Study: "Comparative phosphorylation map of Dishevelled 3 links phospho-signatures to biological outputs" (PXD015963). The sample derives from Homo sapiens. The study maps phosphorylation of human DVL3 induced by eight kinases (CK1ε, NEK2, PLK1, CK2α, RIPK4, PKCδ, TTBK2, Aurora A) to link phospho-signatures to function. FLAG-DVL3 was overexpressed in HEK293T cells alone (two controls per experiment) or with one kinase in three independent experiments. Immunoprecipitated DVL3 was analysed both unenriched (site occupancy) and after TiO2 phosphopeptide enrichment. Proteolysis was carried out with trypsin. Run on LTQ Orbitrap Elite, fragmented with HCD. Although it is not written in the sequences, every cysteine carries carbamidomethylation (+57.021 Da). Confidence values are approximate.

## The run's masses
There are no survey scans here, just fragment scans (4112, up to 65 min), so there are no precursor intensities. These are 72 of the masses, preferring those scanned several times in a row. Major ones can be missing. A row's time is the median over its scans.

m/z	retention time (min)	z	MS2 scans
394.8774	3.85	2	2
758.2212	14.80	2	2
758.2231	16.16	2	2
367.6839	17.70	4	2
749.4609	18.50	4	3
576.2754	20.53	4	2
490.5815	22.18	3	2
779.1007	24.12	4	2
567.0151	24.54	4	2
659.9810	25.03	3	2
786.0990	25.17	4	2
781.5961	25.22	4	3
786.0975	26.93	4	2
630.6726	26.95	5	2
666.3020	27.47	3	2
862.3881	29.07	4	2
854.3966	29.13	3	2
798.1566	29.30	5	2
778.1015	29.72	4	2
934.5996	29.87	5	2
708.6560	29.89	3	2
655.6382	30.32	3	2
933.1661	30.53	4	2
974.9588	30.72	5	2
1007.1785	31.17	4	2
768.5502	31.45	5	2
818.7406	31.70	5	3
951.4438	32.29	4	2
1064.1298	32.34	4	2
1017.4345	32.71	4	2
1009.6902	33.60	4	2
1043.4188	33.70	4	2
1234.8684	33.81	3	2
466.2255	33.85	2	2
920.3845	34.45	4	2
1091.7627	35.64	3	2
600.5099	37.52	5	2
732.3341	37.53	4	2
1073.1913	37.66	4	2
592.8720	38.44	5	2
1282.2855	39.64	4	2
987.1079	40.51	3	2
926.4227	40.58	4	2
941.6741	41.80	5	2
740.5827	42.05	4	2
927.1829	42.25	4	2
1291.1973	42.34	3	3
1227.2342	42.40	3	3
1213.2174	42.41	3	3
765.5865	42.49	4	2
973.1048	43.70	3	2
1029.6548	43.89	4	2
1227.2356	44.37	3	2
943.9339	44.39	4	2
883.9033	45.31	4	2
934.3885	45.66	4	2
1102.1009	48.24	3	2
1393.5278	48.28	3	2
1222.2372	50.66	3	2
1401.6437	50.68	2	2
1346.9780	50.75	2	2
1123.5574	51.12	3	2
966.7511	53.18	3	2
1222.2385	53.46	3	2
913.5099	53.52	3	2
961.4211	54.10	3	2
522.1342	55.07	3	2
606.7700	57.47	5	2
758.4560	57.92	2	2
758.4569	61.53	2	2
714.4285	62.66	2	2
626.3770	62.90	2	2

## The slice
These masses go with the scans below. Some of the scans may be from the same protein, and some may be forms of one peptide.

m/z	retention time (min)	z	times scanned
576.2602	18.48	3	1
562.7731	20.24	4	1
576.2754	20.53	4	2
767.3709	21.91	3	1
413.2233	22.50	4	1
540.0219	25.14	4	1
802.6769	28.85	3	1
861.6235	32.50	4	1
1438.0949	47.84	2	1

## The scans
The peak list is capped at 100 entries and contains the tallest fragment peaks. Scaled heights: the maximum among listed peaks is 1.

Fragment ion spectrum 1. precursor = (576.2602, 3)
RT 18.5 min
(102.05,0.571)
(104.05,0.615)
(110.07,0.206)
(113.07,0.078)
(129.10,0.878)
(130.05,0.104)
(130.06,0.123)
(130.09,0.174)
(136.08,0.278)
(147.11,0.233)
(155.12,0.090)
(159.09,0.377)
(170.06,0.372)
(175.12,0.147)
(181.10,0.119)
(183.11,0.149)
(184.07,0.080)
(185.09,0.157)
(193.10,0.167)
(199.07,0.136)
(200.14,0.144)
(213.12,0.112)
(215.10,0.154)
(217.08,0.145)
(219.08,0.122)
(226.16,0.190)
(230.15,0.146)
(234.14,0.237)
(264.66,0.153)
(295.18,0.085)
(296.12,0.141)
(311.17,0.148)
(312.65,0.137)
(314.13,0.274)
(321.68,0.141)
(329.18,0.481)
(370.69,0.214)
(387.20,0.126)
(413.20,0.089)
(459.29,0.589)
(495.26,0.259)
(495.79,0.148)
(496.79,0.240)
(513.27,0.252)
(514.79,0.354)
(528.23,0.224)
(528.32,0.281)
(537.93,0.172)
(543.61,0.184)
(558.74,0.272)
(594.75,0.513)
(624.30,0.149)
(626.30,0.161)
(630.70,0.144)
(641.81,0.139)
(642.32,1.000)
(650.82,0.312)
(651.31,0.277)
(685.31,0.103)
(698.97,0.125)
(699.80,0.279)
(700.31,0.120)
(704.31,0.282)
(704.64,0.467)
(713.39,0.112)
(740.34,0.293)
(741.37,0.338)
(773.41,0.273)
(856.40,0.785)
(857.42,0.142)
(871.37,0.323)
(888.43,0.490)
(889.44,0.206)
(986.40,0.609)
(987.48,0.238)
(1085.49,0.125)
Suggested sequence: KAEPSEVDMNS(+79.97)PKSK, 0.99
Explained peaks:
| m/z | ion |
|---|---|
| 102.05 | immonium E |
| 104.05 | immonium M |
| 129.10 | y1-H2O |
| 130.09 | y1-NH3 |
| 147.11 | y1 |
| 183.11 | b2-NH3 |
| 185.09 | internal PS |
| 199.07 | internal SE-H2O |
| 200.14 | b2 |
| 215.10 | internal VD |
| 217.08 | internal SE |
| 226.16 | internal PK |
| 230.15 | y4^2+ |
| 234.14 | y2 |
| 264.66 | y5-H3PO4^2+ |
| 296.12 | internal EPS-H2O |
| 311.17 | b3-H2O |
| 312.65 | b6-H2O^2+ |
| 314.13 | internal EPS |
| 321.68 | y6-H3PO4^2+ |
| 329.18 | b3 |
| 387.20 | y7-H3PO4^2+ |
| 413.20 | internal PSEV |
| 459.29 | y4 |
| 495.26 | b5-H2O |
| 513.27 | b5 |
| 528.23 | internal PSEVD |
| 528.32 | y5-H3PO4 |
| 543.61 | precursor-H3PO4^3+ |
| 624.30 | b6-H2O |
| 626.30 | y5 |
| 642.32 | b6 |
| 650.82 | y12-H3PO4^2+ |
| 699.80 | y12^2+ |
| 713.39 | a7 |
| 740.34 | y6 |
| 741.37 | b7 |
| 773.41 | y7-H3PO4 |
| 856.40 | b8 |
| 871.37 | y7 |
| 888.43 | y8-H3PO4 |
| 986.40 | y8 |
| 987.48 | y9-H3PO4 |
| 1085.49 | y9 |

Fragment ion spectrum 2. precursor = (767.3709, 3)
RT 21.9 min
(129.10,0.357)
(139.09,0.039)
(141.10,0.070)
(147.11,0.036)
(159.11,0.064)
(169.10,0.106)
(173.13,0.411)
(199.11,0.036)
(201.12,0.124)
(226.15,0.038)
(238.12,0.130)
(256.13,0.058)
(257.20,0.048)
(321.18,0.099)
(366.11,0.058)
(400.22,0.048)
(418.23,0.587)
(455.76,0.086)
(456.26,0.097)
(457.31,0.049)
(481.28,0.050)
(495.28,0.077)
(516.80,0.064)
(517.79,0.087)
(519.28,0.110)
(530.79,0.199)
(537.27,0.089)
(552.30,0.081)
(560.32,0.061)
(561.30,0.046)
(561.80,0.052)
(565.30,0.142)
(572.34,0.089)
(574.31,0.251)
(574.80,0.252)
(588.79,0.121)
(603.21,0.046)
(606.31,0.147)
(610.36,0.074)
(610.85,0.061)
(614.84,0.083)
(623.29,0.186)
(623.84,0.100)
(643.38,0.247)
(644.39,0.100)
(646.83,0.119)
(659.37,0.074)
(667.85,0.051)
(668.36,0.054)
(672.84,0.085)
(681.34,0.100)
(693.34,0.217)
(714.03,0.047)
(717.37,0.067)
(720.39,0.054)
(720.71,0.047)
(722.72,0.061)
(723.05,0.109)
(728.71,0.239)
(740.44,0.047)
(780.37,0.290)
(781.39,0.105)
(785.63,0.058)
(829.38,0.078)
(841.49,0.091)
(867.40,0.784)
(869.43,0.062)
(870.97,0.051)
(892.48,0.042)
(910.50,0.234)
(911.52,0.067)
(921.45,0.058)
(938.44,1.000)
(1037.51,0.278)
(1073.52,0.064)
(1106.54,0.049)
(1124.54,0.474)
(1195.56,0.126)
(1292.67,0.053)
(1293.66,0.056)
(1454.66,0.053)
Suggested sequence: SLKKDAPTS(+79.97)PASVASSSSTPSSK, 0.75 / SLKKDAPT(+79.97)SPASVASSSSTPSSK, 0.25
Too few site-determining ions to place the modification firmly.
Explained peaks, taking the likeliest candidate:
| m/z | ion |
|---|---|
| 129.10 | y1-H2O |
| 141.10 | internal AP-CO |
| 147.11 | y1 |
| 169.10 | internal AP |
| 173.13 | a2 |
| 199.11 | internal PT |
| 201.12 | b2 |
| 238.12 | internal PAS-H2O |
| 256.13 | internal PAS |
| 257.20 | internal KK |
| 321.18 | y3 |
| 366.11 | internal PTS(+79.97) |
| 400.22 | y4-H2O |
| 418.23 | y4 |
| 455.76 | b9-H3PO4^2+ |
| 456.26 | b9-H3PO4^2+ iso1 |
| 457.31 | b4 |
| 519.28 | y5 |
| 572.34 | b5 |
| 588.79 | b11^2+ |
| 606.31 | y6 |
| 623.29 | b12-H2O^2+ |
| 643.38 | b6 |
| 646.83 | y14^2+ |
| 668.36 | b14-H3PO4^2+ |
| 672.84 | b13-H2O^2+ |
| 693.34 | y7 |
| 740.44 | b7 |
| 780.37 | y8 |
| 829.38 | y17^2+ |
| 867.40 | y9 |
| 910.50 | b9-H3PO4 |
| 938.44 | y10 |
| 1037.51 | y11 |
| 1106.54 | y12-H2O |
| 1124.54 | y12 |
| 1195.56 | y13 |

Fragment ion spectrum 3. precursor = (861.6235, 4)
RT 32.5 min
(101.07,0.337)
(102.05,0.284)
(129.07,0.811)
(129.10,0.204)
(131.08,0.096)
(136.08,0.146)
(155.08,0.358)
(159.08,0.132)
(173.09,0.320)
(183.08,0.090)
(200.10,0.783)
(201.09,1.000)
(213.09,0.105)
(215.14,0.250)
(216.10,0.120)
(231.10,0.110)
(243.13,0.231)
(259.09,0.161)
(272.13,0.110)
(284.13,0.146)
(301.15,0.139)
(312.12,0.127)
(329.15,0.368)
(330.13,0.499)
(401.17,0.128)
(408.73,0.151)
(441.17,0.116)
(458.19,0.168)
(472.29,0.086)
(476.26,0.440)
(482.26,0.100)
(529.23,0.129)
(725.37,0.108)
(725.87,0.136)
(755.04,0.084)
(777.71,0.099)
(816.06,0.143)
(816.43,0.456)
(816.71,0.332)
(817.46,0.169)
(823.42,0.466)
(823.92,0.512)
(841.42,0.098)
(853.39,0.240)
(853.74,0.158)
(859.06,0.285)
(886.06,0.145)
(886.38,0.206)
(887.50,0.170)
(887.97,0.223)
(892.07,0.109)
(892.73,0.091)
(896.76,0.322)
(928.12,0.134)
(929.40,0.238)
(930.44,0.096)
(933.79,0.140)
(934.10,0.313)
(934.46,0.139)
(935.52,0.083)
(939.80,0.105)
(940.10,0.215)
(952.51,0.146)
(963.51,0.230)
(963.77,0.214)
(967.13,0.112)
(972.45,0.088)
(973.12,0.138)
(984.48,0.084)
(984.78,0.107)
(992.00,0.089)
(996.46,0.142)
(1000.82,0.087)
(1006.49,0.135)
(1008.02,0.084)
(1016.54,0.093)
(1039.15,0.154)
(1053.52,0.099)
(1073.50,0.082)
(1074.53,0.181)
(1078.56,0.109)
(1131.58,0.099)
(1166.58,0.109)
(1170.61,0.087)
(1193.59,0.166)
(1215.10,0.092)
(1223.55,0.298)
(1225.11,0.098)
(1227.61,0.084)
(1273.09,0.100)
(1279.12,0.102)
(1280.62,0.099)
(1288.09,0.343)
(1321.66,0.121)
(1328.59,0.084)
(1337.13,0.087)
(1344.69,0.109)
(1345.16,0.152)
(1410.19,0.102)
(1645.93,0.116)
Suggested sequence: GAAEEAELEDS(+79.97)DDEEKPVKQDDFPKDFGPR, 0.90
Explained peaks:
| m/z | ion |
|---|---|
| 101.07 | a2 |
| 102.05 | immonium E |
| 129.07 | b2 |
| 200.10 | b3 |
| 272.13 | internal AAE |
| 301.15 | a4 |
| 312.12 | internal AEE-H2O |
| 329.15 | b4 |
| 330.13 | internal AEE |
| 408.73 | y7^2+ |
| 458.19 | b5 |
| 476.26 | y4 |
| 482.26 | y8^2+ |
| 529.23 | b6 |
| 725.37 | y12^2+ |
| 725.87 | y12^2+ iso1 |
| 816.43 | y7 |
| 823.42 | y14^2+ |
| 823.92 | y14^2+ iso1 |
| 929.40 | y23^3+ |
| 963.51 | y8 |
| 1223.55 | y21-H3PO4^2+ |
| 1288.09 | y22-H3PO4^2+ |

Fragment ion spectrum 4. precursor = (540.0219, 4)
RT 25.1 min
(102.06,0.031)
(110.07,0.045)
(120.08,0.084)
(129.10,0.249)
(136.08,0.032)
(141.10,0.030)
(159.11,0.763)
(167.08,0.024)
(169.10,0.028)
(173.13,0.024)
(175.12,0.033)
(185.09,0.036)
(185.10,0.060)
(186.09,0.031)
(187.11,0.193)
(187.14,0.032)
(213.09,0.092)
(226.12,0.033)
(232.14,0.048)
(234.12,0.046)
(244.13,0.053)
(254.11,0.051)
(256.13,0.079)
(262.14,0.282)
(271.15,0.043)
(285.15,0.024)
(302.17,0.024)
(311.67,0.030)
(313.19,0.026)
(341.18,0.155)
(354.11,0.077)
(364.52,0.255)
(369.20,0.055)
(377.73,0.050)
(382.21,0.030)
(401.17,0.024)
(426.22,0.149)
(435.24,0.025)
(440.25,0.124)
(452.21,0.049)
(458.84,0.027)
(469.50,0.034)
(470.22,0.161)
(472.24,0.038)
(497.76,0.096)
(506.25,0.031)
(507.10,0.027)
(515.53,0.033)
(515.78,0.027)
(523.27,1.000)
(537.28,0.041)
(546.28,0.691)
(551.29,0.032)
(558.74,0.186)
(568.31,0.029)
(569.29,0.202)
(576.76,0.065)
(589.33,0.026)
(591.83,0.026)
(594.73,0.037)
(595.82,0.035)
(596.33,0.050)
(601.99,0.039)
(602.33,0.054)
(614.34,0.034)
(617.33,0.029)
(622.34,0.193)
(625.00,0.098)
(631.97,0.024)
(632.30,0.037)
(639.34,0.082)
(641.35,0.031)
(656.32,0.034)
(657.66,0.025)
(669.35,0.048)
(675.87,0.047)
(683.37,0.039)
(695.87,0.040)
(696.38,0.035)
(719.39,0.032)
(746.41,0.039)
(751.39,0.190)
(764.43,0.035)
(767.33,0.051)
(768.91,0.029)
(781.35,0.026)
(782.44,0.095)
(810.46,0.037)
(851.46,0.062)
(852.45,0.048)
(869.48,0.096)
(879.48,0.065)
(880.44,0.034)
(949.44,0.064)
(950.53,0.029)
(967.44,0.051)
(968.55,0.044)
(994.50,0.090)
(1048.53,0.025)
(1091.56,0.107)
Suggested sequence: SVS(+79.97)PSKTLSVPDKEVPGHGR, 0.95
Explained peaks:
| m/z | ion |
|---|---|
| 102.06 | immonium E |
| 110.07 | immonium H |
| 159.11 | a2 |
| 167.08 | internal PS-H2O |
| 169.10 | b2-H2O |
| 175.12 | y1 |
| 185.09 | internal PS |
| 185.10 | y3^2+ |
| 187.11 | b2 |
| 213.09 | internal PD |
| 232.14 | y2 |
| 244.13 | internal DK |
| 256.13 | b3-H3PO4 |
| 262.14 | y5^2+ |
| 302.17 | internal TLS |
| 311.67 | y6^2+ |
| 313.19 | internal PSK |
| 341.18 | internal PDK |
| 354.11 | b3 |
| 364.52 | y10^3+ |
| 369.20 | y3 |
| 426.22 | y4 |
| 435.24 | b9-H3PO4^2+ |
| 440.25 | y8^2+ |
| 470.22 | internal PDKE |
| 472.24 | internal DKEV |
| 497.76 | y9^2+ |
| 506.25 | y5-NH3 |
| 515.53 | precursor-H3PO4^4+ |
| 515.78 | precursor-H3PO4^4+ iso1 |
| 523.27 | y5 |
| 537.28 | y10-H2O^2+ |
| 546.28 | y10^2+ |
| 568.31 | b6-H3PO4 |
| 569.29 | internal PDKEV |
| 595.82 | y11^2+ |
| 601.99 | y17^3+ |
| 602.33 | y17^3+ iso1 |
| 622.34 | y6 |
| 639.34 | y12^2+ |
| 657.66 | y18^3+ |
| 669.35 | b7-H3PO4 |
| 695.87 | y13^2+ |
| 719.39 | b14-H3PO4^2+ |
| 746.41 | y14^2+ |
| 751.39 | y7 |
| 767.33 | b7 |
| 782.44 | b8-H3PO4 |
| 869.48 | b9-H3PO4 |
| 879.48 | y8 |
| 949.44 | b9-H2O |
| 994.50 | y9 |
| 1091.56 | y10 |

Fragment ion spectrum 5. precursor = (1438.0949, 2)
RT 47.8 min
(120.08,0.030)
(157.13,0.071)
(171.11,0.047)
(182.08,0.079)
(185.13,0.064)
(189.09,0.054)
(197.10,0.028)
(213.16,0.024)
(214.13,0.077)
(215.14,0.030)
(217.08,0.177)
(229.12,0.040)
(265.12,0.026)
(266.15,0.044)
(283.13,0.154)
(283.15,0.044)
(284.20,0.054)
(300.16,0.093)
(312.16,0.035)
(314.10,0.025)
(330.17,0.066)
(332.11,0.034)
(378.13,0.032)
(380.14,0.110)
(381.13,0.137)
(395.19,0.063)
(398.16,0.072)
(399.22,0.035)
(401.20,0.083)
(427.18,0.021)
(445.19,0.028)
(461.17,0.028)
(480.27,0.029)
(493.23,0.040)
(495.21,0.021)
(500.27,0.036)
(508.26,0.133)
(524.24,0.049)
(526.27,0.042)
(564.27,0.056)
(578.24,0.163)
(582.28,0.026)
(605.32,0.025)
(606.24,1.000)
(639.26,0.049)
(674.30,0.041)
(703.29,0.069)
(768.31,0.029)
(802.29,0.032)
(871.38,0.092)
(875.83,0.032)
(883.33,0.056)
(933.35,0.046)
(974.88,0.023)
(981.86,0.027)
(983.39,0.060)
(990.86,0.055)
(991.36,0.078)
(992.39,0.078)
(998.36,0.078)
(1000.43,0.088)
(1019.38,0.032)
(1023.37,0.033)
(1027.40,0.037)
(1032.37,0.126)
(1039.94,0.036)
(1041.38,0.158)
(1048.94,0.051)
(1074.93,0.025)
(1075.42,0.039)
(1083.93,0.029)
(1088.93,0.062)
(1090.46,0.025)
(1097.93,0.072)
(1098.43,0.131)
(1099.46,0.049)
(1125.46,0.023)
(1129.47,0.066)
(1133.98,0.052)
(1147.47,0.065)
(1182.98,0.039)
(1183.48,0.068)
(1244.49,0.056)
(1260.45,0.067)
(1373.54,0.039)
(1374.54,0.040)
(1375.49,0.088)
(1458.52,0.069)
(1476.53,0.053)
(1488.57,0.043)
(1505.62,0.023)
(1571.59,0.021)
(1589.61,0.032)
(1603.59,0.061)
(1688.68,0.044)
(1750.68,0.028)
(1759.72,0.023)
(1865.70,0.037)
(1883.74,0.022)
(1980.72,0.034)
Suggested sequence: GRS(+79.97)PQPPAEEDEDDFDDTLVAIDTY, 0.99
Explained peaks:
| m/z | ion |
|---|---|
| 120.08 | immonium F |
| 157.13 | internal AI-CO |
| 171.11 | internal VA |
| 182.08 | y1 |
| 185.13 | internal AI |
| 189.09 | internal DT-CO |
| 197.10 | b2-NH3 |
| 213.16 | internal LV |
| 214.13 | b2 |
| 215.14 | internal TL |
| 217.08 | internal DT |
| 229.12 | internal ID |
| 265.12 | y2-H2O |
| 266.15 | internal PPA |
| 283.13 | y2 |
| 283.15 | b3-H3PO4 |
| 284.20 | internal LVA |
| 300.16 | internal AID |
| 312.16 | internal DTL-H2O |
| 314.10 | internal DDT-H2O |
| 330.17 | internal DTL |
| 332.11 | internal DDT |
| 378.13 | internal DDF |
| 380.14 | y3-H2O |
| 381.13 | b3 |
| 395.19 | internal PPAE |
| 398.16 | y3 |
| 399.22 | internal VAID |
| 401.20 | internal AIDT |
| 427.18 | internal PAEE |
| 445.19 | internal DDTL |
| 493.23 | y4-H2O |
| 508.26 | b5-H3PO4 |
| 524.24 | internal PPAEE |
| 564.27 | y5-H2O |
| 578.24 | a5 |
| 582.28 | y5 |
| 605.32 | b6-H3PO4 |
| 606.24 | b5 |
| 639.26 | internal PPAEED |
| 703.29 | b6 |
| 802.29 | b14^2+ |
| 871.38 | b8 |
| 875.83 | b15^2+ |
| 933.35 | b16^2+ |
| 981.86 | b17-H2O^2+ |
| 983.39 | b9-NH3 |
| 990.86 | b17^2+ |
| 991.36 | b17^2+ iso1 |
| 992.39 | b18-H3PO4^2+ |
| 1000.43 | b9 |
| 1032.37 | b18-H2O^2+ |
| 1041.38 | b18^2+ |
| 1048.94 | b19-H3PO4^2+ |
| 1088.93 | b19-H2O^2+ |
| 1097.93 | b19^2+ |
| 1098.43 | b19^2+ iso1 |
| 1129.47 | b10 |
| 1133.98 | b21-H3PO4^2+ |
| 1147.47 | b20^2+ |
| 1182.98 | b21^2+ |
| 1183.48 | b21^2+ iso1 |
| 1244.49 | b11 |
| 1373.54 | b12 |
| 1374.54 | b12 iso1 |
| 1488.57 | b13 |
| 1505.62 | b14-H3PO4 |
| 1603.59 | b14 |
| 1865.70 | b16 |
| 1980.72 | b17 |

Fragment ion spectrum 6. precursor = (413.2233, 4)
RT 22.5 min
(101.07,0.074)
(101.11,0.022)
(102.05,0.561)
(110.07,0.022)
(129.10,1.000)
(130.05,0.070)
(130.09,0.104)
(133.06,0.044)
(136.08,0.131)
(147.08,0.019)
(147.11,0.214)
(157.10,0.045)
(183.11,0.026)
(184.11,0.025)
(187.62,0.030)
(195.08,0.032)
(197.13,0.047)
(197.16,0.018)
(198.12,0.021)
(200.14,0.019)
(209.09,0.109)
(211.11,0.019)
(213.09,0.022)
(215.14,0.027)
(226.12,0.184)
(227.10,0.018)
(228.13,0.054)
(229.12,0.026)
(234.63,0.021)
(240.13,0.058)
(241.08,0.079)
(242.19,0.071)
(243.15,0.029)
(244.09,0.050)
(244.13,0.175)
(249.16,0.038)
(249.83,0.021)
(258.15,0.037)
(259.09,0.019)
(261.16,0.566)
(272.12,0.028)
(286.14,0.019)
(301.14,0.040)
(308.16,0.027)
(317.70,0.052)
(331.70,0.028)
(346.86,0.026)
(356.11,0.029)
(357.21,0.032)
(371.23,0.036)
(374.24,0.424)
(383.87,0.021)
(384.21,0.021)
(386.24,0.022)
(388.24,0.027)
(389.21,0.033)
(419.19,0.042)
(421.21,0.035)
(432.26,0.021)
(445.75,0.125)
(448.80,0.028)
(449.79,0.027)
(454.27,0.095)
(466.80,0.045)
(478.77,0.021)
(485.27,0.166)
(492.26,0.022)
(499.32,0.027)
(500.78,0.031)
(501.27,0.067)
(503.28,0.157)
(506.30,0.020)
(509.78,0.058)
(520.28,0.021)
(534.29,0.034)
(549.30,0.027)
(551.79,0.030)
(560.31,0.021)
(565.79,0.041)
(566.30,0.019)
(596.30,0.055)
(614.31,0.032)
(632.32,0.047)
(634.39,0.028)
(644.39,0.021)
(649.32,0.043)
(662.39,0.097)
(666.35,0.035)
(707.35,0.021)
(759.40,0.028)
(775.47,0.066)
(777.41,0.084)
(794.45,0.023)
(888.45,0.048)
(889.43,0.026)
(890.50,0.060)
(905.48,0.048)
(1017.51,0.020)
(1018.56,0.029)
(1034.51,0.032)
Suggested sequence: IKEKYIDQEELNK, 0.99
Explained peaks:
| m/z | ion |
|---|---|
| 101.07 | immonium Q |
| 101.11 | immonium K |
| 102.05 | immonium E |
| 129.10 | y1-H2O |
| 130.09 | y1-NH3 |
| 136.08 | immonium Y |
| 147.11 | y1 |
| 187.62 | y3^2+ |
| 200.14 | internal LN-CO |
| 228.13 | internal LN |
| 229.12 | internal ID |
| 240.13 | internal KE-H2O |
| 241.08 | internal EE-H2O |
| 242.19 | b2 |
| 244.09 | internal DQ |
| 244.13 | y2-NH3 |
| 258.15 | internal KE |
| 259.09 | internal EE |
| 261.16 | y2 |
| 331.70 | b5^2+ |
| 357.21 | y3-NH3 |
| 371.23 | b3 |
| 374.24 | y3 |
| 386.24 | internal KEK |
| 388.24 | b6^2+ |
| 421.21 | internal EKY |
| 445.75 | b7^2+ |
| 485.27 | y4-H2O |
| 499.32 | b4 |
| 500.78 | b8-H2O^2+ |
| 501.27 | b8-NH3^2+ |
| 503.28 | y4 |
| 509.78 | b8^2+ |
| 520.28 | internal KYID |
| 534.29 | internal EKYI |
| 549.30 | internal KEKY |
| 565.79 | b9-NH3^2+ |
| 614.31 | y5-H2O |
| 632.32 | y5 |
| 634.39 | a5 |
| 662.39 | b5 |
| 775.47 | b6 |
| 890.50 | b7 |
| 1018.56 | b8 |

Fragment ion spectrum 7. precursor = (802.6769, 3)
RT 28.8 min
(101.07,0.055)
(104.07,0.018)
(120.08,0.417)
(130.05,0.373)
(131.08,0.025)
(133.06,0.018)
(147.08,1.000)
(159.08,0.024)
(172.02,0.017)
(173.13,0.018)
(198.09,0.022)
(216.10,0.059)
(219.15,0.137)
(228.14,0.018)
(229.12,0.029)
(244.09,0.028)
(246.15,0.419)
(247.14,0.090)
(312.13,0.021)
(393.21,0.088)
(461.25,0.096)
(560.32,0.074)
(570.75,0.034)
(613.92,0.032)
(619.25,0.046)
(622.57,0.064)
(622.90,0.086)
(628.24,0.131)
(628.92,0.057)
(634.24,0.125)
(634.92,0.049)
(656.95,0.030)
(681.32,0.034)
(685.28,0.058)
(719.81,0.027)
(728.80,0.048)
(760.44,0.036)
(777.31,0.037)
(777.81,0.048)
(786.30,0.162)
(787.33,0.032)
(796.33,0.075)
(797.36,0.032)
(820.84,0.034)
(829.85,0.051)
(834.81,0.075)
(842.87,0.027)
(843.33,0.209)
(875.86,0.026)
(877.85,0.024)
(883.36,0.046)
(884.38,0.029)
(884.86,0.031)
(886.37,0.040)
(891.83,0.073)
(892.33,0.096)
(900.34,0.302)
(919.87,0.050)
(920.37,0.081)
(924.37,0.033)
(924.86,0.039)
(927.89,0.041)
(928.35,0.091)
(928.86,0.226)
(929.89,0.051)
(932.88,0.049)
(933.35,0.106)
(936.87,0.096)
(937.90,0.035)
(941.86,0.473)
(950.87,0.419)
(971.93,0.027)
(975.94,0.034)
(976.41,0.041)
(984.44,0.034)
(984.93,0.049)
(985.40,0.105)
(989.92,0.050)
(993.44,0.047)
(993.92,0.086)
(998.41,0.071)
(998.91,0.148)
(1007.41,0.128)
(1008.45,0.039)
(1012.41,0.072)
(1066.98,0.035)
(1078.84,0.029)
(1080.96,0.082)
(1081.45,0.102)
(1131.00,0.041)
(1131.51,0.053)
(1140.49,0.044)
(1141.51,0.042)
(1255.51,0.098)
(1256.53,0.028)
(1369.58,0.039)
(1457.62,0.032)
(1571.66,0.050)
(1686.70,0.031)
Suggested sequence: DQGSRHDSEQDNSDNNTIFVQ, 0.99
Explained peaks:
| m/z | ion |
|---|---|
| 101.07 | immonium Q |
| 120.08 | immonium F |
| 130.05 | y1-NH3 |
| 147.08 | y1 |
| 216.10 | a2 |
| 219.15 | internal FV-CO |
| 228.14 | y2-H2O |
| 229.12 | y2-NH3 |
| 244.09 | b2 |
| 246.15 | y2 |
| 247.14 | internal FV |
| 393.21 | y3 |
| 570.75 | b10^2+ |
| 619.25 | b11-H2O^2+ |
| 628.24 | b11^2+ |
| 685.28 | b12^2+ |
| 728.80 | b13^2+ |
| 786.30 | b14^2+ |
| 796.33 | b7 |
| 834.81 | b15-NH3^2+ |
| 843.33 | b15^2+ |
| 883.36 | b8 |
| 891.83 | b16-NH3^2+ |
| 892.33 | b16-NH3^2+ iso1 |
| 900.34 | b16^2+ |
| 941.86 | b17-H2O^2+ |
| 950.87 | b17^2+ |
| 998.41 | b18-H2O^2+ |
| 998.91 | b18-NH3^2+ |
| 1007.41 | b18^2+ |
| 1012.41 | b9 |
| 1080.96 | b19^2+ |
| 1140.49 | b10 |
| 1255.51 | b11 |

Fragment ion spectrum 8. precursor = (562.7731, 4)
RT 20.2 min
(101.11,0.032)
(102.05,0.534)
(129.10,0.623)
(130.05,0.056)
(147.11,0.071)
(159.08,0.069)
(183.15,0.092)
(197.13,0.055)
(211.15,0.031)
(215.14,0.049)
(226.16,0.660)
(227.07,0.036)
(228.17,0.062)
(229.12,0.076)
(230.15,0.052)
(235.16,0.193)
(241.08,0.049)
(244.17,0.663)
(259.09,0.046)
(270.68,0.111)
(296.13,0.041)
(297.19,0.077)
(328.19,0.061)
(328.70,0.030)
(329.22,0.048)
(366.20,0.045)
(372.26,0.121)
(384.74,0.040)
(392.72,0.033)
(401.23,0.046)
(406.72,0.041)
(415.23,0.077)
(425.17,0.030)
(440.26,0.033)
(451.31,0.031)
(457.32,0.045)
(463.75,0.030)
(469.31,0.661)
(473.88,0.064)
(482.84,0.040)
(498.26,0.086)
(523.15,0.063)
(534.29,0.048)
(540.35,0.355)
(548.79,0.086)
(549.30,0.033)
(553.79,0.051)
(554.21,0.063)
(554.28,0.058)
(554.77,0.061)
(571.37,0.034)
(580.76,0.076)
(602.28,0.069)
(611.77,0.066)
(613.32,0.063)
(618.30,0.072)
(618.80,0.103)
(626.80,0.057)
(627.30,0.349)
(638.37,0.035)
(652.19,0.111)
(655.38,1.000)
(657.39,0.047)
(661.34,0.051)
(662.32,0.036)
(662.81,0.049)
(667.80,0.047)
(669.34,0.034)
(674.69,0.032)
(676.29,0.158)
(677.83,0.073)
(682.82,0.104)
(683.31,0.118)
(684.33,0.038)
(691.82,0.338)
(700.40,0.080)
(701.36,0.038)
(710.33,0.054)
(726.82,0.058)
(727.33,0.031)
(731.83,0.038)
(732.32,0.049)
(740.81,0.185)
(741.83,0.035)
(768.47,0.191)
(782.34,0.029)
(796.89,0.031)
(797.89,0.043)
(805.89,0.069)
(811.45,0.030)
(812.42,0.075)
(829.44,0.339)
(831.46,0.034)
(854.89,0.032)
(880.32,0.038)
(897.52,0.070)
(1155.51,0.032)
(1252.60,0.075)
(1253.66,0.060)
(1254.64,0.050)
Suggested sequence: KVTKNEEPS(+79.97)EEEIDAPKPK, 0.99
Explained peaks:
| m/z | ion |
|---|---|
| 101.11 | a1 |
| 102.05 | immonium E |
| 129.10 | y1-H2O |
| 147.11 | y1 |
| 211.15 | b2-NH3 |
| 226.16 | y2-H2O |
| 228.17 | b2 |
| 229.12 | internal ID |
| 230.15 | internal TK |
| 235.16 | y4^2+ |
| 241.08 | internal EE-H2O |
| 244.17 | y2 |
| 259.09 | internal EE |
| 270.68 | y5^2+ |
| 297.19 | internal APK |
| 328.19 | y6^2+ |
| 329.22 | b3 |
| 372.26 | y3 |
| 384.74 | y7^2+ |
| 406.72 | b7-NH3^2+ |
| 415.23 | b7^2+ |
| 440.26 | y8-H2O^2+ |
| 457.32 | b4 |
| 463.75 | b8^2+ |
| 469.31 | y4 |
| 473.88 | y12^3+ |
| 498.26 | b9-H3PO4^2+ |
| 523.15 | internal EEPS(+79.97) |
| 540.35 | y5 |
| 571.37 | b5 |
| 611.77 | b10^2+ |
| 627.30 | b11-H3PO4^2+ |
| 652.19 | internal PS(+79.97)EEE |
| 655.38 | y6 |
| 661.34 | y12-H3PO4^2+ |
| 676.29 | b11^2+ |
| 691.82 | b12-H3PO4^2+ |
| 700.40 | b6 |
| 710.33 | y12^2+ |
| 740.81 | b12^2+ |
| 768.47 | y7 |
| 805.89 | b14-H3PO4^2+ |
| 812.42 | b7-NH3 |
| 829.44 | b7 |
| 897.52 | y8 |

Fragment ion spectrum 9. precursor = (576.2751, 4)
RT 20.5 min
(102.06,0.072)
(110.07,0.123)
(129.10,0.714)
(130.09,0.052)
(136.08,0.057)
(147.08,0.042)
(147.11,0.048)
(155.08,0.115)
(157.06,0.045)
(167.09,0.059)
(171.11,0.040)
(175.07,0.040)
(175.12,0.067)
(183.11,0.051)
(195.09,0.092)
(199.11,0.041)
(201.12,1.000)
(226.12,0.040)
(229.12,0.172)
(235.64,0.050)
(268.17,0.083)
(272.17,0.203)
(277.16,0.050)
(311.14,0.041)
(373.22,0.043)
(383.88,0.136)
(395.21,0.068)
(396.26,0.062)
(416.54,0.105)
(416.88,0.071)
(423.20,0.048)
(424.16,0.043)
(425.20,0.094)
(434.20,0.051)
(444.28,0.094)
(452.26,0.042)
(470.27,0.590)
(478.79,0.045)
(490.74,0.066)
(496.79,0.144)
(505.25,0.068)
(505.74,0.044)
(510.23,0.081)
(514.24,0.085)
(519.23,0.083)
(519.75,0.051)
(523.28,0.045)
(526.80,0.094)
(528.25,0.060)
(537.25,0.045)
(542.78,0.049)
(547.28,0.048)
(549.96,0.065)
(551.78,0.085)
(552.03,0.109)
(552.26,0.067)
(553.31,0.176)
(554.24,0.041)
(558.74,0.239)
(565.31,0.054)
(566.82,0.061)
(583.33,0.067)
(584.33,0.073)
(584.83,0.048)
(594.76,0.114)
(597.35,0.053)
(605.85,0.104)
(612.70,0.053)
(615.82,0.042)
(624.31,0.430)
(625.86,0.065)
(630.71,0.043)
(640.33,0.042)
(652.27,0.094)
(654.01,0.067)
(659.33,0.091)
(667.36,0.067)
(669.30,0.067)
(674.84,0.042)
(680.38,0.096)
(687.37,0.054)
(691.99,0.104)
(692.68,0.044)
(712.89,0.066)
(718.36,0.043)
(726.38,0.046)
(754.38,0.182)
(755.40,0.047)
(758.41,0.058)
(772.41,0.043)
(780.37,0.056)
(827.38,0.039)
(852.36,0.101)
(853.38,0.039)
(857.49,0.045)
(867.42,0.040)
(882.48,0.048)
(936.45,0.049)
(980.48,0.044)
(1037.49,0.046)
Suggested sequence: DLGHNDKSSTPGLKSNT(+79.97)PTPR, 0.98
Explained peaks:
| m/z | ion |
|---|---|
| 110.07 | immonium H |
| 147.08 | internal SS-CO |
| 155.08 | internal PG |
| 157.06 | internal SS-H2O |
| 167.09 | internal GH-CO |
| 171.11 | internal LG |
| 175.07 | internal SS |
| 175.12 | y1 |
| 195.09 | internal GH |
| 199.11 | internal TP |
| 201.12 | a2 |
| 229.12 | b2 |
| 235.64 | y4^2+ |
| 268.17 | internal PGL |
| 272.17 | y2 |
| 277.16 | y5-H3PO4^2+ |
| 373.22 | y3 |
| 395.21 | a4 |
| 396.26 | internal PGLK |
| 416.54 | y11^3+ |
| 423.20 | b4 |
| 424.16 | internal GHND |
| 425.20 | b8-H2O^2+ |
| 434.20 | b8^2+ |
| 452.26 | y4-H2O |
| 470.27 | y4 |
| 490.74 | y8^2+ |
| 519.23 | b5-H2O |
| 526.80 | y10-H3PO4^2+ |
| 528.25 | b10^2+ |
| 537.25 | b5 |
| 547.28 | y9^2+ |
| 551.78 | precursor-H3PO4^4+ |
| 552.03 | precursor-H3PO4^4+ iso1 |
| 553.31 | y5-H3PO4 |
| 624.31 | y11^2+ |
| 625.86 | y12-H3PO4^2+ |
| 652.27 | b6 |
| 667.36 | y6-H3PO4 |
| 674.84 | y12^2+ |
| 691.99 | y19^3+ |
| 712.89 | y14-H3PO4^2+ |
| 718.36 | y13^2+ |
| 754.38 | y7-H3PO4 |
| 780.37 | b7 |
| 852.36 | y7 |
| 867.42 | b8 |
| 882.48 | y8-H3PO4 |
| 1037.49 | y19^2+ |

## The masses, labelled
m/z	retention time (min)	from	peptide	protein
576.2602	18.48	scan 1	KAEPSEVDMNS(+79.97)PKSK	DDX21
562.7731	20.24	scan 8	KVTKNEEPS(+79.97)EEEIDAPKPK	DDX21
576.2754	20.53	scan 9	DLGHNDKSSTPGLKSNT(+79.97)PTPR	TLE3
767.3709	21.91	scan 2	SLKKDAPTS(+79.97)PASVASSSSTPSSK (site uncertain)	TLE3
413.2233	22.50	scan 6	IKEKYIDQEELNK	HSP90AB1 (or a close relative)
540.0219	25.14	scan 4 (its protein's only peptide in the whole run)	SVS(+79.97)PSKTLSVPDKEVPGHGR	HJURP (rests on one peptide)
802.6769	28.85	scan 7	DQGSRHDSEQDNSDNNTIFVQ	FUS
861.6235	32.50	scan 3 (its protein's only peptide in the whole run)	GAAEEAELEDS(+79.97)DDEEKPVKQDDFPKDFGPR	TFIP11 (rests on one peptide)
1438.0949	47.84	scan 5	GRS(+79.97)PQPPAEEDEDDFDDTLVAIDTY	HNRNPUL1

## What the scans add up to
- Scans 1 and 8: 2 peptides of Nucleolar RNA helicase 2 (DDX21, Q9NR30). These scans cover residues 61-75 and 113-131 of its 783 residues.
- Scans 2 and 9: 2 peptides of Transducin-like enhancer protein 3 (TLE3, Q04726). These scans cover residues 278-300 and 303-323 of its 772 residues.